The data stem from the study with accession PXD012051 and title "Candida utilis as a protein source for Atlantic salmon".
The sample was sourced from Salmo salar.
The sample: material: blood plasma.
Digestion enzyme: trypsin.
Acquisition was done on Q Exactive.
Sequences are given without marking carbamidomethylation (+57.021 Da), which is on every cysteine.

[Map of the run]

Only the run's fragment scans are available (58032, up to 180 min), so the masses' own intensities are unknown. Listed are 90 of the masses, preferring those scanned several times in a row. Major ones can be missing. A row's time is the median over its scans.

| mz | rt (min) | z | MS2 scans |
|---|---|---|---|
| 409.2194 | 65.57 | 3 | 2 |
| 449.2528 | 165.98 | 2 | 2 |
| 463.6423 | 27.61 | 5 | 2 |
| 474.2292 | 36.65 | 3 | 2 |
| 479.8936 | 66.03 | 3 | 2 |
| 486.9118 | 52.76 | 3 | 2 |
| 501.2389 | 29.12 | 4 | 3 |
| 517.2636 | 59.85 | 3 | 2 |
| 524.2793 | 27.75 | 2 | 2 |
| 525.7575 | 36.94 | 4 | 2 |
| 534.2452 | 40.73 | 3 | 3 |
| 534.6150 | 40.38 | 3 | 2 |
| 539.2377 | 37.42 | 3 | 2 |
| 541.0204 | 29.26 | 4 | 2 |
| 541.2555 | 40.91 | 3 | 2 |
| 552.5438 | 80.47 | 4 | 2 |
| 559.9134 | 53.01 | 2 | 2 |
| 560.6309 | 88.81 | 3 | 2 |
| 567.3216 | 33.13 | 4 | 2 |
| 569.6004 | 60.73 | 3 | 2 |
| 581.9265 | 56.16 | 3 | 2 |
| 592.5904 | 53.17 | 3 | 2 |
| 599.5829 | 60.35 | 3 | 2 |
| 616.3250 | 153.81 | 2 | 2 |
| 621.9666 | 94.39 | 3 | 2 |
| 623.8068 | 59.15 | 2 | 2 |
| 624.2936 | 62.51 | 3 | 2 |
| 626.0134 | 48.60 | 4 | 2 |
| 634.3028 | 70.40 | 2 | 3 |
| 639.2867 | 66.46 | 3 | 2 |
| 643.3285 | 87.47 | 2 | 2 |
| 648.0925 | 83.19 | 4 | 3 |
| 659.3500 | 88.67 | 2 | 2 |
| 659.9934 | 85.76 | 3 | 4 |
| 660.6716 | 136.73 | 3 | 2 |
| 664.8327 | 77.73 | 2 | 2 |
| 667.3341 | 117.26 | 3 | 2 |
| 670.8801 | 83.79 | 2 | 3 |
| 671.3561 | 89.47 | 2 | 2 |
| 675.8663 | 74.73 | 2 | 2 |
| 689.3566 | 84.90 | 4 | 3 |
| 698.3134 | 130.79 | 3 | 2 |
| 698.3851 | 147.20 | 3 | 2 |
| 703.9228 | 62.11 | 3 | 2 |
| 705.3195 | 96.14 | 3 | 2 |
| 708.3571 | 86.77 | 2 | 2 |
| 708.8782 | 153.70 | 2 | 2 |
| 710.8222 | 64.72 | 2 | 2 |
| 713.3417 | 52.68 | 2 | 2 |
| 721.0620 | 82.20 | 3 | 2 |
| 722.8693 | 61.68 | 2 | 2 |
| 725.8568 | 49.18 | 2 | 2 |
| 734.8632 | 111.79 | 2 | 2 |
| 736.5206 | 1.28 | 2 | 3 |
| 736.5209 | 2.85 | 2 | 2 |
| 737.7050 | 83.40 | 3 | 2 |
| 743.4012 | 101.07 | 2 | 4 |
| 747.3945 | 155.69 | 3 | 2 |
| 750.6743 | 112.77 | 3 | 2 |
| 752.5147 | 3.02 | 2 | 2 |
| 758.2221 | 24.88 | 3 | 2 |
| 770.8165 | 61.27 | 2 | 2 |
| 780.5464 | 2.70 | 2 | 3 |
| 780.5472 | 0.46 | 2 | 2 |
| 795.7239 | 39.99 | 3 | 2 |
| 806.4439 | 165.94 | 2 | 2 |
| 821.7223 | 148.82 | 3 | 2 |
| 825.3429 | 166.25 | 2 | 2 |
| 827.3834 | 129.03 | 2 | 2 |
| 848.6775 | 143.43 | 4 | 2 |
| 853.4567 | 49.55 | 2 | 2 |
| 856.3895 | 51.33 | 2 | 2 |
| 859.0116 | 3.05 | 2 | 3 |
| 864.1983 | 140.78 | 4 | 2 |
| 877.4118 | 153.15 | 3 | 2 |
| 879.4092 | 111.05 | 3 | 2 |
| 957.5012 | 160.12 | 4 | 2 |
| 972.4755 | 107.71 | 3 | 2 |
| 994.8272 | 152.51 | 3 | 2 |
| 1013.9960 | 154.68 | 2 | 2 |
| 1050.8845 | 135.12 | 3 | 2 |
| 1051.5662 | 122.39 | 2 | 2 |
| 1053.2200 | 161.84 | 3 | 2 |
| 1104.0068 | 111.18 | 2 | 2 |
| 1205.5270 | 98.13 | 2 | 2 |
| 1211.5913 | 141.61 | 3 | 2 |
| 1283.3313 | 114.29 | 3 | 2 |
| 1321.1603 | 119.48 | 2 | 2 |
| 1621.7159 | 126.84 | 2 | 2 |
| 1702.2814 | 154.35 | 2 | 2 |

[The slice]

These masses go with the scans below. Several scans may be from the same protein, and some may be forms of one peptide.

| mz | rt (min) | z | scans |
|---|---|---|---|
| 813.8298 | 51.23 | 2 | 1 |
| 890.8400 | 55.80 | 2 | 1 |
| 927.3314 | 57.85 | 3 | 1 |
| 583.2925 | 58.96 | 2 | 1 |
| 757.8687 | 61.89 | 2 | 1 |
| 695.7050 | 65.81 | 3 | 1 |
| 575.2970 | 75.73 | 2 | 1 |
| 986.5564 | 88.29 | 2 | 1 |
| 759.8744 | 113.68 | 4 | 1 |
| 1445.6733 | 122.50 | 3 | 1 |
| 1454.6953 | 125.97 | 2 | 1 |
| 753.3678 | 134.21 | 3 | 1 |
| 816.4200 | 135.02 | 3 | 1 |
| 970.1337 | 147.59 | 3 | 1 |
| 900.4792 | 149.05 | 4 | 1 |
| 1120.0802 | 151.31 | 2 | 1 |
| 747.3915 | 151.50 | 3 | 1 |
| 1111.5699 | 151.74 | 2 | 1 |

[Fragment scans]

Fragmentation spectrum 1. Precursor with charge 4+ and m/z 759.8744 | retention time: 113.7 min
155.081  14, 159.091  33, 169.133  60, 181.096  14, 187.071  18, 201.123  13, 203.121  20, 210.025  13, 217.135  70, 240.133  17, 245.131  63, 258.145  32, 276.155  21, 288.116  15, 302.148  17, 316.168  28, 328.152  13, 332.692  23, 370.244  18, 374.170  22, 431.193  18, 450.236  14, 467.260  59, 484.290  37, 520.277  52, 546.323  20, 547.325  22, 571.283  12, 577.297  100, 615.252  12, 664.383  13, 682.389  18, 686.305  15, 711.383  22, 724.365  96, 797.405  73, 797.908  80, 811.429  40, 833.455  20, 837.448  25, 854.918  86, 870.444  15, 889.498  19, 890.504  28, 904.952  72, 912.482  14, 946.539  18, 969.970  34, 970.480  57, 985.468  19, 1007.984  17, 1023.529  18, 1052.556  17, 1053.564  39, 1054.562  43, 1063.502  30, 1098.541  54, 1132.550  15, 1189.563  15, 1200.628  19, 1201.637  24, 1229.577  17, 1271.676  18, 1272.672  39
Fragment assignments: [(276.155, "y2 +EK"), (520.277, "y4 +PF"), (577.297, "y5 +G"), (724.365, "y6 +F"), (837.448, "y7 +L"), (1023.529, "y8 +W"), (711.383, "y11++ +RLE"), (797.405, "y13++ +GD"), (854.918, "y14++ +D"), (969.970, "y16++ +MV"), (370.244, "b3 +KQL"), (484.290, "b4 +N"), (682.389, "b6 +PT"), (811.429, "b7 +E"), (912.482, "b8 +T"), (1098.541, "b10 +GE"), (1229.577, "b11 +M"), (258.145, "y2-H2O"), (240.133, "b2-NH3"), (467.260, "b4-NH3"), (664.383, "b6-H2O"), (332.692, "b6-H2O++"), (155.081, "internal GP"), (187.071, "internal GE"), (302.148, "internal FGP"), (328.152, "internal PTE"), (374.170, "internal PFE"), (431.193, "internal GPFE"), (159.091, "imm W"), (797.908, "y13++ isotope"), (970.480, "y16++ isotope")]
Likeliest peptide: KQLNPTETGEMVDGDRLEWLFGPFEK
Confidence in the match: 99%
From: Plasma protease C1 inhibitor (LOC106602690, A0A1S3RGH0)

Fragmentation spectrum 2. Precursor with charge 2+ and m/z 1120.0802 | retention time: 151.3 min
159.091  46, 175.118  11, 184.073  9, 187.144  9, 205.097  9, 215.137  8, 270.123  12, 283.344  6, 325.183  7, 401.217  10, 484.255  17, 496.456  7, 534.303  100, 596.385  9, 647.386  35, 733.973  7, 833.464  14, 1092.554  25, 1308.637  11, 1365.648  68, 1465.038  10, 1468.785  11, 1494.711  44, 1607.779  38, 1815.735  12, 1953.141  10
Fragment assignments: [(175.118, "y1 +R"), (534.303, "y4 +PVY"), (647.386, "y5 +L"), (833.464, "y6 +W"), (1092.554, "y8 +QM"), (1308.637, "y10 +TD"), (1365.648, "y11 +G"), (1494.711, "y12 +E"), (1607.779, "y13 +L"), (215.137, "b2 +TL"), (187.144, "a2"), (159.091, "imm W")]
Likeliest peptide: TLW[Oxidation]TILEGTDQMWLPVYR picked at isotope +1
Confidence in the match: 90%
From: a variant or close relative of Phosphoglycerate mutase (LOC100194644, B5DGT9)

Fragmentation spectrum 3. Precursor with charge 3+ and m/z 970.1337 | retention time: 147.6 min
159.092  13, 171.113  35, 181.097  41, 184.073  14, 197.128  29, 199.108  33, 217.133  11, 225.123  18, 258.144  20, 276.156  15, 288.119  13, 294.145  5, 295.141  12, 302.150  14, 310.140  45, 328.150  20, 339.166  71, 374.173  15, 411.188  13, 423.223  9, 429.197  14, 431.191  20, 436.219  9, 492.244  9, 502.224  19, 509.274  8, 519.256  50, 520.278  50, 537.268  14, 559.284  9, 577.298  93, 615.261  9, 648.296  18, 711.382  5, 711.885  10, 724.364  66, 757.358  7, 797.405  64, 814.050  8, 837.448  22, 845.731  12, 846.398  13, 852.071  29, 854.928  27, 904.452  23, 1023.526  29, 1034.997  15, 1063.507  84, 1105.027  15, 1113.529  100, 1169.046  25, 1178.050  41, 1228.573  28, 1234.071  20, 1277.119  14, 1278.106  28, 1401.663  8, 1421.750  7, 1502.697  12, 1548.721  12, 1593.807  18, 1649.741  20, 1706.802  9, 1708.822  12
Relative to scan 1, this peptide measures about 128.09 Da lighter. The peaks in common include scan 1's y4, y5, y6, y7, y8, y11++, y13++ and y14++.
Fragment assignments: [(276.156, "y2 +EK"), (423.223, "y3 +F"), (520.278, "y4 +P"), (577.298, "y5 +G"), (724.364, "y6 +F"), (837.448, "y7 +L"), (1023.526, "y8 +W"), (1421.750, "y11 +RLE"), (711.382, "y11++"), (1593.807, "y13 +GD"), (797.405, "y13++"), (1708.822, "y14 +D"), (854.928, "y14++"), (904.452, "y15++ +V"), (1113.529, "y19++"), (1178.050, "y20++ +E"), (1228.573, "y21++ +T"), (258.144, "y2-H2O"), (559.284, "y5-H2O"), (846.398, "y14-NH3++"), (1105.027, "y19-NH3++"), (1169.046, "y20-H2O++"), (225.123, "b2-NH3"), (339.166, "b3-NH3"), (436.219, "b4-NH3"), (537.268, "b5-NH3"), (171.113, "internal PT-CO"), (181.097, "internal PT-H2O"), (199.108, "internal PT"), (288.119, "internal ETG"), (302.150, "internal FGP"), (310.140, "internal PTE-H2O"), (328.150, "internal PTE"), (374.173, "internal PFE"), (429.197, "internal PTET"), (431.191, "internal GPFE"), (615.261, "internal PTETGE"), (159.092, "imm W")]
Likeliest peptide: QLNPTETGEMVDGDRLEWLFGPFEK
Confidence in the match: 99%
From: Plasma protease C1 inhibitor (LOC106602690, A0A1S3RGH0)

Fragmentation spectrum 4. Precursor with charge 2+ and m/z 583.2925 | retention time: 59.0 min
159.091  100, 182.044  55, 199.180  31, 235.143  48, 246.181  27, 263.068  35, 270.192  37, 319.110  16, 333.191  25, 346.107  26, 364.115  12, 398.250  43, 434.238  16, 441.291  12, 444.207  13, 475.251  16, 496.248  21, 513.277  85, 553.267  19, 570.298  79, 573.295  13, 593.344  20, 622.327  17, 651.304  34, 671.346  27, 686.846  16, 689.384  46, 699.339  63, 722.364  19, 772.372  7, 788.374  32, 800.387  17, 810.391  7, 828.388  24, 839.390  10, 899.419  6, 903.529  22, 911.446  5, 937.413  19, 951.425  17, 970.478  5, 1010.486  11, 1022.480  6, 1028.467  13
Fragment assignments: [(246.181, "y2 +VK"), (475.251, "y4 +ND"), (689.384, "y6 +TL"), (903.529, "y8 +TI"), (263.068, "b2 +DM[Oxidation]"), (364.115, "b3 +T"), (346.107, "b3-H2O")]
Likeliest peptide: DM[Oxidation]TITLNDVK
Confidence in the match: 99%
From: Plasma protease C1 inhibitor (LOC106602690, A0A1S3RGH0)

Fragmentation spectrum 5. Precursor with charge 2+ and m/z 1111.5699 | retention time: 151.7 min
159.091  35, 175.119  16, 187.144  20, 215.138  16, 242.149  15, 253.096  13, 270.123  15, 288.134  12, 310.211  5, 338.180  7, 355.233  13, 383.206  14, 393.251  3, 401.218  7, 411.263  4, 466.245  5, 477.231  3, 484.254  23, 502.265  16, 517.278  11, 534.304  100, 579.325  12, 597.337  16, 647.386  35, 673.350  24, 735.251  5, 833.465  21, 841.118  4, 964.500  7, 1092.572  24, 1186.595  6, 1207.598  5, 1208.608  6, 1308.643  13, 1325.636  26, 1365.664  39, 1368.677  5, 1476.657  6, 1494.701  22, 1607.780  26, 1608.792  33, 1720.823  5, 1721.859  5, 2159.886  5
Fragment assignments: [(175.119, "y1 +R"), (338.180, "y2 +Y"), (534.304, "y4 +PV"), (647.386, "y5 +L"), (833.465, "y6 +W"), (964.500, "y7 +M"), (1092.572, "y8 +Q"), (1207.598, "y9 +D"), (1308.643, "y10 +T"), (1365.664, "y11 +G"), (1494.701, "y12 +E"), (1607.780, "y13 +L"), (215.138, "b2 +TL"), (401.218, "b3 +W"), (502.265, "b4 +T"), (517.278, "y4-NH3"), (383.206, "b3-H2O"), (484.254, "b4-H2O"), (597.337, "b5-H2O"), (187.144, "a2"), (270.123, "internal WT-H2O"), (288.134, "internal WT"), (310.211, "internal LPV"), (159.091, "imm W"), (1208.608, "y9 isotope"), (1608.792, "y13 isotope")]
Likeliest peptide: TLWTILEGTDQMWLPVYR
Confidence in the match: 99%
From: a variant or close relative of Phosphoglycerate mutase (LOC100194644, B5DGT9)

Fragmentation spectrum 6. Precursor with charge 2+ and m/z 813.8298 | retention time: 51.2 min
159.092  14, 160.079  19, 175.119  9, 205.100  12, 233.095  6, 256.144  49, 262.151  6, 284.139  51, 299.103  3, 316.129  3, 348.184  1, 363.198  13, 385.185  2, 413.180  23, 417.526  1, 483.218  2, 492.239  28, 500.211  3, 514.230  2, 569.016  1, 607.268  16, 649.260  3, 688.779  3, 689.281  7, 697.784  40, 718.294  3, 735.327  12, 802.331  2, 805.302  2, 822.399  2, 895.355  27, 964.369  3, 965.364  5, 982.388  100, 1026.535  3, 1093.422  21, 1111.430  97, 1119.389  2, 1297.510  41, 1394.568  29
Fragment assignments: [(175.119, "y1 +R"), (262.151, "y2 +S"), (363.198, "y3 +T"), (492.239, "y4 +E"), (607.268, "y5 +D"), (735.327, "y6 +Q"), (895.355, "y7 +C"), (982.388, "y8 +S"), (1111.430, "y9 +E"), (1297.510, "y10 +W"), (649.260, "y10++"), (1394.568, "y11 +P"), (697.784, "y11++"), (233.095, "b2 +MT"), (718.294, "y6-NH3"), (964.369, "y8-H2O"), (965.364, "y8-NH3"), (1093.422, "y9-H2O"), (688.779, "y11-H2O++"), (205.100, "a2"), (256.144, "internal PW-CO"), (284.139, "internal PW"), (316.129, "internal WE"), (385.185, "internal TPW"), (413.180, "internal PWE"), (500.211, "internal PWES"), (514.230, "internal TPWE"), (159.092, "imm W")]
Likeliest peptide: MTPWESCQDETSR
Confidence in the match: 99%
From: Plasma protease C1 inhibitor (LOC106602690, A0A1S3RGH0)

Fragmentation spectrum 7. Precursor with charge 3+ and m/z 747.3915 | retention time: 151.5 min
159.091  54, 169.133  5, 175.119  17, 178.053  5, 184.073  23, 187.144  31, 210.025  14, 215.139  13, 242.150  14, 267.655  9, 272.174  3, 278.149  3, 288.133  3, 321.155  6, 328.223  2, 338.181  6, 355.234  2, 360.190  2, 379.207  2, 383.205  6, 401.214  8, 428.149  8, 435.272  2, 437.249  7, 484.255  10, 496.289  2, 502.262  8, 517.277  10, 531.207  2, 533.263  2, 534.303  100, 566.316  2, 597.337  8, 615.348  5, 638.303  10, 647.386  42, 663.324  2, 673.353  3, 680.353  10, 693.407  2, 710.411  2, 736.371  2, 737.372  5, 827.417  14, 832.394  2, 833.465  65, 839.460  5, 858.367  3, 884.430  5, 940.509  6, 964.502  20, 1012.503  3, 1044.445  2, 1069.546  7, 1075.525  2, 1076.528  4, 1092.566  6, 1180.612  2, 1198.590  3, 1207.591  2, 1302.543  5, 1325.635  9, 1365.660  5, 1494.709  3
Fragment assignments: [(175.119, "y1 +R"), (338.181, "y2 +Y"), (437.249, "y3 +V"), (534.303, "y4 +P"), (267.655, "y4++"), (647.386, "y5 +L"), (833.465, "y6 +W"), (1012.503, "y16++"), (215.139, "b2 +TL"), (401.214, "b3 +W"), (502.262, "b4 +T"), (615.348, "b5 +I"), (321.155, "y2-NH3"), (517.277, "y4-NH3"), (383.205, "b3-H2O"), (484.255, "b4-H2O"), (597.337, "b5-H2O"), (839.460, "b7-H2O"), (187.144, "a2"), (288.133, "internal WT"), (328.223, "internal TIL"), (360.190, "internal PVY"), (496.289, "internal WLPV"), (159.091, "imm W")]
Likeliest peptide: TLWTILEGTDQM[Oxidation]WLPVYR picked at isotope +2
Confidence in the match: 90%
From: a variant or close relative of Phosphoglycerate mutase (LOC100194644, B5DGT9)

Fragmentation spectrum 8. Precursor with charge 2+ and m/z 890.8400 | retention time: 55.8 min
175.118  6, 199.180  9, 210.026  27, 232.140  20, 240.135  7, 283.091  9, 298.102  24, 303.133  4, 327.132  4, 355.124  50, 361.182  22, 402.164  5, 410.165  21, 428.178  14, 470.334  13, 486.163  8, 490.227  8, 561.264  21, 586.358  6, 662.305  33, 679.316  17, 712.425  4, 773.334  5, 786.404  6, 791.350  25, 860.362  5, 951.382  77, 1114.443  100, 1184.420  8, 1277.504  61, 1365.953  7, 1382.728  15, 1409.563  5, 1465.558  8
Fragment assignments: [(175.118, "y1 +R"), (232.140, "y2 +G"), (361.182, "y3 +E"), (490.227, "y4 +E"), (561.264, "y5 +A"), (662.305, "y6 +T"), (791.350, "y7 +E"), (951.382, "y8 +C"), (1114.443, "y9 +Y"), (1277.504, "y10 +Y"), (1465.558, "y12 +GM"), (773.334, "y7-H2O"), (298.102, "b3-H2O"), (355.124, "b4-H2O"), (486.163, "b5-H2O"), (327.132, "internal YY")]
Likeliest peptide: EDAGMYYCETAEEGR
Confidence in the match: 99%
From: Plasma protease C1 inhibitor (LOC106602690, A0A1S3RGH0)

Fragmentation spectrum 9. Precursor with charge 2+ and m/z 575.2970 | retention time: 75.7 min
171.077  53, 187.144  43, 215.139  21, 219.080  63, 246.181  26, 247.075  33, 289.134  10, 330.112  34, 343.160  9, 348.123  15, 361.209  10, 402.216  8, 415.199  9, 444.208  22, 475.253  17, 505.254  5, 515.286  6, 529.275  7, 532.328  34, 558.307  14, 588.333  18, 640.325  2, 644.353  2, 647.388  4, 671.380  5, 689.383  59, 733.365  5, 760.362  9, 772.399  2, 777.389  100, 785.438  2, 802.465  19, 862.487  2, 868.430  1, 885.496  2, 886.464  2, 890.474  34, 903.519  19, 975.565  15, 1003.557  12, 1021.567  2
Relative to scan 4, this peptide measures about 15.99 Da lighter. Shared peaks include that scan's y2, y4, y6 and y8. Shifted by that mass: that scan's b2 to 247.075, b3 to 348.123.
Fragment assignments: [(246.181, "y2 +VK"), (361.209, "y3 +D"), (475.253, "y4 +N"), (588.333, "y5 +L"), (689.383, "y6 +T"), (802.465, "y7 +I"), (903.519, "y8 +T"), (247.075, "b2 +DM"), (348.123, "b3 +T"), (671.380, "y6-H2O"), (785.438, "y7-NH3"), (885.496, "y8-H2O"), (330.112, "b3-H2O"), (219.080, "a2"), (187.144, "internal TI-CO"), (215.139, "internal TI"), (343.160, "internal LND"), (444.208, "internal TLND")]
Likeliest peptide: DMTITLNDVK
Confidence in the match: 99%
From: Plasma protease C1 inhibitor (LOC106602690, A0A1S3RGH0)

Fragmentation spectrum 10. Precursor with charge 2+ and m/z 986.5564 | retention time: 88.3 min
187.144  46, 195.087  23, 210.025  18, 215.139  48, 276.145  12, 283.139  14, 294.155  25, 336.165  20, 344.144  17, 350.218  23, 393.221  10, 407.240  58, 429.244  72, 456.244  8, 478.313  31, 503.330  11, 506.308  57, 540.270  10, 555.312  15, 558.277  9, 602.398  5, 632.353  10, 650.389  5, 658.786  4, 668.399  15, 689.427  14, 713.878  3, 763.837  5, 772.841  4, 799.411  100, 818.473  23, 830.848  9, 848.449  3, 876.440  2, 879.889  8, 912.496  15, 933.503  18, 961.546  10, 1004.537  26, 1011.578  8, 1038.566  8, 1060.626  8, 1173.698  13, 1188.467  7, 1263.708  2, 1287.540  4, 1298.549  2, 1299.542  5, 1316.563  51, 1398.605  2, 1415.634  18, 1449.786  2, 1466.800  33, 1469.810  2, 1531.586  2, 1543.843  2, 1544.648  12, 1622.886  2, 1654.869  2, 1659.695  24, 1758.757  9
Fragment assignments: [(429.244, "y4"), (799.411, "y7 +PCL"), (912.496, "y8 +I"), (1466.800, "y14"), (1622.886, "y16 +GV"), (350.218, "b3 +VLH"), (407.240, "b4 +G"), (506.308, "b5 +V"), (961.546, "b10"), (1173.698, "b12 +VI"), (1449.786, "y14-NH3"), (478.313, "a5"), (283.139, "internal PGQ"), (294.155, "internal HGV"), (456.244, "internal PGSTL"), (555.312, "internal PGSTLV")]
Likeliest peptide: VLHGVPGSTLVIPCLPGQK
Confidence in the match: 90%
From: Plasma protease C1 inhibitor (LOC106602690, A0A1S3RGH0)

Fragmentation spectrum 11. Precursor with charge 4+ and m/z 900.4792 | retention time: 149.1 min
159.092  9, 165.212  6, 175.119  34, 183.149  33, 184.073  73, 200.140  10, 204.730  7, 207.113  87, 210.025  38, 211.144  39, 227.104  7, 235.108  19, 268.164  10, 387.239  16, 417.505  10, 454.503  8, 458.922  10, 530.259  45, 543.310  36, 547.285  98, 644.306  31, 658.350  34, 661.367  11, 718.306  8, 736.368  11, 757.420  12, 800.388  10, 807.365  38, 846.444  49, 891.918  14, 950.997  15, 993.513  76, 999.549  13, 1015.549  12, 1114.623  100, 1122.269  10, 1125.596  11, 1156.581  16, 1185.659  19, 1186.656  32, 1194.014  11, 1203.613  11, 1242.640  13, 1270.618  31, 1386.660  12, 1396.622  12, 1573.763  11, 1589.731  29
Fragment assignments: [(658.350, "y6"), (757.420, "y7 +V"), (1114.623, "y10 +PLF"), (1185.659, "y11 +A"), (950.997, "y17++"), (235.108, "b2 +SF"), (736.368, "b13++"), (1242.640, "b22++"), (227.104, "y2-H2O"), (207.113, "a2"), (159.092, "imm W"), (1186.656, "y11 isotope")]
Likeliest peptide: SFSSFSALRPFLMILWSDQAKAPLFVGRVTEP picked at isotope +1
Confidence in the match: 60%
From: Plasma protease C1 inhibitor (LOC106602690, A0A1S3RGH0), if the peptide is right

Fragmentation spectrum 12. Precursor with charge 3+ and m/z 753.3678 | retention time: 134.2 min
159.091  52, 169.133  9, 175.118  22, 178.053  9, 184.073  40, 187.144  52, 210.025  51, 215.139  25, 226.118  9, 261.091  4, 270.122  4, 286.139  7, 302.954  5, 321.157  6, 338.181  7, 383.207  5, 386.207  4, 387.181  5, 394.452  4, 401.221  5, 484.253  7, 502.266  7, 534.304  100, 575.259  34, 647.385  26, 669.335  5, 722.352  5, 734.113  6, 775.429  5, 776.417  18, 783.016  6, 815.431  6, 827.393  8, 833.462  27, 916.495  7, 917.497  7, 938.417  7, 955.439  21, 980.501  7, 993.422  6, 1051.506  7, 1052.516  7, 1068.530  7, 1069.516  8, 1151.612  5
Fragment assignments: [(175.118, "y1 +R"), (338.181, "y2 +Y"), (534.304, "y4 +PV"), (647.385, "y5 +L"), (833.462, "y6 +W"), (980.501, "y7 +M[Oxidation]"), (215.139, "b2 +TL"), (401.221, "b3 +W"), (502.266, "b4 +T"), (321.157, "y2-NH3"), (1069.516, "y17-NH3++"), (383.207, "b3-H2O"), (484.253, "b4-H2O"), (187.144, "a2"), (261.091, "internal ME"), (575.259, "internal QM[Oxidation]WL"), (159.091, "imm W")]
Likeliest peptide: TLWTIMEGTDQM[Oxidation]WLPVYR picked at isotope +2
Confidence in the match: 95%
From: Phosphoglycerate mutase (LOC100194644, B5DGT9)

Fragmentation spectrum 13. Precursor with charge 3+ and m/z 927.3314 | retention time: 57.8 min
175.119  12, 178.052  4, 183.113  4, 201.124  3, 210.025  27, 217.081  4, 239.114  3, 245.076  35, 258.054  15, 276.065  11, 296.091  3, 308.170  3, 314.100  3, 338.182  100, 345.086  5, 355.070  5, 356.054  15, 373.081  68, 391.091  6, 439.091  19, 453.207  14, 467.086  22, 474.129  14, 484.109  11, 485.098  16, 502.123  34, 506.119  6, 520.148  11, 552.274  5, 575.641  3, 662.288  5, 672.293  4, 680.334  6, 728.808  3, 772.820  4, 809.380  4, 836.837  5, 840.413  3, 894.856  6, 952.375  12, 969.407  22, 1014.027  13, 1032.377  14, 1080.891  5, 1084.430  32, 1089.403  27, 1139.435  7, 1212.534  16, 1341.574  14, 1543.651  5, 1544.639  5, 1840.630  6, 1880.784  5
Fragment assignments: nothing assigned
Likeliest peptide: no confident match

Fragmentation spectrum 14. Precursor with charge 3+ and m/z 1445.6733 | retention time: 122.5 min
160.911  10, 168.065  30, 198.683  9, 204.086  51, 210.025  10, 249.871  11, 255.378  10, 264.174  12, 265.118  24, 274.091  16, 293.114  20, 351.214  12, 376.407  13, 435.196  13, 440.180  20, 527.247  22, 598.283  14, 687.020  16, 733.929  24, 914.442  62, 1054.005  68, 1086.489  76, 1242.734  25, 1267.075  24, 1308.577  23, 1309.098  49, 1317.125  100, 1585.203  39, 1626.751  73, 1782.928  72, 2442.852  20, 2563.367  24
Fragment assignments: nothing assigned
Likeliest peptide: no reliable match

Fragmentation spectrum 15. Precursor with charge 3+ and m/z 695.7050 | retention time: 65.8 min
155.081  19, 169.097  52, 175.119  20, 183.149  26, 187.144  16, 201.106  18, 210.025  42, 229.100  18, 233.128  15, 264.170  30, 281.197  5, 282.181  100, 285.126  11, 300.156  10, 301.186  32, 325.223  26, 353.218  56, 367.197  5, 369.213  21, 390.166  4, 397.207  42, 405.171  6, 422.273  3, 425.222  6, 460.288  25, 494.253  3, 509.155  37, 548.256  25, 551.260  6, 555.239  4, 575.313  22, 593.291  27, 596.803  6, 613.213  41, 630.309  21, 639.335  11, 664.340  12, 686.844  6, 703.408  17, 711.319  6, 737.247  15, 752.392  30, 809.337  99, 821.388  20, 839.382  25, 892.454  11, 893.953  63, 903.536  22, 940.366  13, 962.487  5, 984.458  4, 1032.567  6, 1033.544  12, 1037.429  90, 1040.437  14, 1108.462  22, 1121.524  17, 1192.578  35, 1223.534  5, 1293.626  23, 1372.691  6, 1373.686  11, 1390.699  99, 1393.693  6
Fragment assignments: [(175.119, "y1 +R"), (460.288, "y4 +TIA"), (575.313, "y5 +D"), (703.408, "y6 +K"), (1032.567, "y9 +ESL"), (596.803, "y10++ +C"), (1390.699, "y12 +PT"), (752.392, "y13++ +L"), (893.953, "y16++ +PGE"), (1372.691, "y12-H2O"), (1373.686, "y12-NH3"), (686.844, "y12-H2O++"), (281.197, "b3-H2O"), (282.181, "b3-NH3"), (300.156, "internal GEL"), (397.207, "internal PGEL")]
Likeliest peptide: GLKPGELPTCESLKDTIAR
Confidence in the match: 99%
From: Phosphoglycerate mutase (LOC100194644, B5DGT9)

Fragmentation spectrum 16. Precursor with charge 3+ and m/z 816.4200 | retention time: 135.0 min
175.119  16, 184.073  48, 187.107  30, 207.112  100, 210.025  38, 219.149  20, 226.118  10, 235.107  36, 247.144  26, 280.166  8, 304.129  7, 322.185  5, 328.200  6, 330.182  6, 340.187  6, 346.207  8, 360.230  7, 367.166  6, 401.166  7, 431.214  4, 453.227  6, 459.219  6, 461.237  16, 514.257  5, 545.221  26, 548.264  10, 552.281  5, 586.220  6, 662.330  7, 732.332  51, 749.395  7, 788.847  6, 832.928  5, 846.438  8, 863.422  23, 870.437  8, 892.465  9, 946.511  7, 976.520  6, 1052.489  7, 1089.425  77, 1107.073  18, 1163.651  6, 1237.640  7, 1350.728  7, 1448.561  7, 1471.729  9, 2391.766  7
Fragment assignments: [(346.207, "y3 +QAK"), (461.237, "y4 +D"), (548.264, "y5 +S"), (863.422, "y7 +LW[Oxidation]"), (976.520, "y8 +I"), (946.511, "y16++"), (1107.073, "y19++ +SSF"), (235.107, "b2 +SF"), (1471.729, "b13"), (328.200, "y3-H2O"), (732.332, "y6-H2O"), (367.166, "y6-NH3++"), (304.129, "b3-H2O"), (662.330, "b12-NH3++"), (207.112, "a2")]
Likeliest peptide: SFSSFSALRPFLMILW[Oxidation]SDQAK
Confidence in the match: 40%
From: Plasma protease C1 inhibitor (LOC106602690, A0A1S3RGH0), if the peptide is right

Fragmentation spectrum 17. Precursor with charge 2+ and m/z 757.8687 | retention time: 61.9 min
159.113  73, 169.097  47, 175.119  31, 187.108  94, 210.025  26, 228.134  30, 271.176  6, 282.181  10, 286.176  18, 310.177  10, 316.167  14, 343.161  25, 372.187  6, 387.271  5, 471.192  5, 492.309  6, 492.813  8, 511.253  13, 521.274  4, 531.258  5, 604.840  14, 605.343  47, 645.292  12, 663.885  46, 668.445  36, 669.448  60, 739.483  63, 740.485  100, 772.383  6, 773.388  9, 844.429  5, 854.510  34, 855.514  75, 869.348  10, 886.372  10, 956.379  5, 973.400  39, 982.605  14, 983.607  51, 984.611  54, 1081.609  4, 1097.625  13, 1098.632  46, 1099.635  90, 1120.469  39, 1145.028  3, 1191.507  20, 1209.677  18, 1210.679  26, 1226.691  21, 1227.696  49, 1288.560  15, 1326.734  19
Fragment assignments: [(310.177, "y2 +YK"), (511.253, "y4 +SN"), (886.372, "y7 +QSC"), (973.400, "y8 +S"), (1120.469, "y9 +F"), (1191.507, "y10 +A"), (1288.560, "y11 +P"), (869.348, "y7-NH3"), (956.379, "y8-NH3")]
Likeliest peptide: ILPAFSQSCSNYK
Confidence in the match: 90%
From: LOW QUALITY PROTEIN: ectonucleotide pyrophosphatase/phosphodiesterase family member 2-like (LOC106597885, A0ABM3D1C0)

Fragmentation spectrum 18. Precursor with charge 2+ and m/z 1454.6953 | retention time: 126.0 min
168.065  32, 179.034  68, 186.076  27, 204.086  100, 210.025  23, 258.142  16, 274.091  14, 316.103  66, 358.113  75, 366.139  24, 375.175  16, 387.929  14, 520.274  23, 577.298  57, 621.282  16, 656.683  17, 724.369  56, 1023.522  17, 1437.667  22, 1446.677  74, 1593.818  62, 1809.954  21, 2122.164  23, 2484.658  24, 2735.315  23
Same neutral mass as scan 3, in a different charge state, but 22 min earlier. Shared peaks include scan 3's y4, y5, y6, y8 and y13.
Fragment assignments: [(520.274, "y4"), (577.298, "y5 +G"), (724.369, "y6 +F"), (1023.522, "y8 +WL"), (1593.818, "y13"), (258.142, "y2-H2O")]
Likeliest peptide: QLNPTETGEMVDGDRLEWLFGPFEK
Confidence in the match: 60%
From: Plasma protease C1 inhibitor (LOC106602690, A0A1S3RGH0), if the peptide is right

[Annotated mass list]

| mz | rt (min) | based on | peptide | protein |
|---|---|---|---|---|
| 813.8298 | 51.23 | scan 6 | MTPWESCQDETSR | Plasma protease C1 inhibitor (A0A1S3RGH0) |
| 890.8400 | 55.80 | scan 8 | EDAGMYYCETAEEGR | Plasma protease C1 inhibitor (A0A1S3RGH0) |
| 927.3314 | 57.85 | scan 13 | unknown | - |
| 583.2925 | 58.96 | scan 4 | DM[Oxidation]TITLNDVK | Plasma protease C1 inhibitor (A0A1S3RGH0) |
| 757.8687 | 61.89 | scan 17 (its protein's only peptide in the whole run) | ILPAFSQSCSNYK | LOW QUALITY PROTEIN: ectonucleotide pyrophosphatase/phosphodiesterase family member 2-like (A0ABM3D1C0) (rests on one peptide) |
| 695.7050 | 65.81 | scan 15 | GLKPGELPTCESLKDTIAR | Phosphoglycerate mutase (B5DGT9) |
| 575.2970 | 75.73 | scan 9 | DMTITLNDVK | Plasma protease C1 inhibitor (A0A1S3RGH0) |
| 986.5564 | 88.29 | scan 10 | VLHGVPGSTLVIPCLPGQK | Plasma protease C1 inhibitor (A0A1S3RGH0) |
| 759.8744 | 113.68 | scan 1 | KQLNPTETGEMVDGDRLEWLFGPFEK | Plasma protease C1 inhibitor (A0A1S3RGH0) |
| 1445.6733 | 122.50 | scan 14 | unknown | - |
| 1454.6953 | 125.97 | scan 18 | QLNPTETGEMVDGDRLEWLFGPFEK (uncertain) | Plasma protease C1 inhibitor (A0A1S3RGH0), if the peptide is right |
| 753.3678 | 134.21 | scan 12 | TLWTIMEGTDQM[Oxidation]WLPVYR picked at isotope +2 | Phosphoglycerate mutase (B5DGT9) |
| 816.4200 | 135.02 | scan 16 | SFSSFSALRPFLMILW[Oxidation]SDQAK (only a guess) | Plasma protease C1 inhibitor (A0A1S3RGH0), if the peptide is right |
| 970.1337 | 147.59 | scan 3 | QLNPTETGEMVDGDRLEWLFGPFEK | Plasma protease C1 inhibitor (A0A1S3RGH0) |
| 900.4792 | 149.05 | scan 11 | SFSSFSALRPFLMILWSDQAKAPLFVGRVTEP picked at isotope +1 (uncertain) | Plasma protease C1 inhibitor (A0A1S3RGH0), if the peptide is right |
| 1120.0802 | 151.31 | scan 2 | TLW[Oxidation]TILEGTDQMWLPVYR picked at isotope +1 | a variant or close relative of Phosphoglycerate mutase (B5DGT9) |
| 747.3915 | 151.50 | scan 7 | TLWTILEGTDQM[Oxidation]WLPVYR picked at isotope +2 | a variant or close relative of Phosphoglycerate mutase (B5DGT9) |
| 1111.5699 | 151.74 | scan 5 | TLWTILEGTDQMWLPVYR | a variant or close relative of Phosphoglycerate mutase (B5DGT9) |

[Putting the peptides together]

- Scans 1, 3, 4, 6, 8, 9 and 10: 6 peptides of Plasma protease C1 inhibitor (LOC106602690, A0A1S3RGH0). These scans cover residues 24-42, 156-191, 193-207 and 234-246 of its 611 residues. Scans 11, 16 and 18 may belong here too.
- Scans 2, 5, 7, 12 and 15: 3 peptides of Phosphoglycerate mutase (LOC100194644, B5DGT9) or of its close relatives.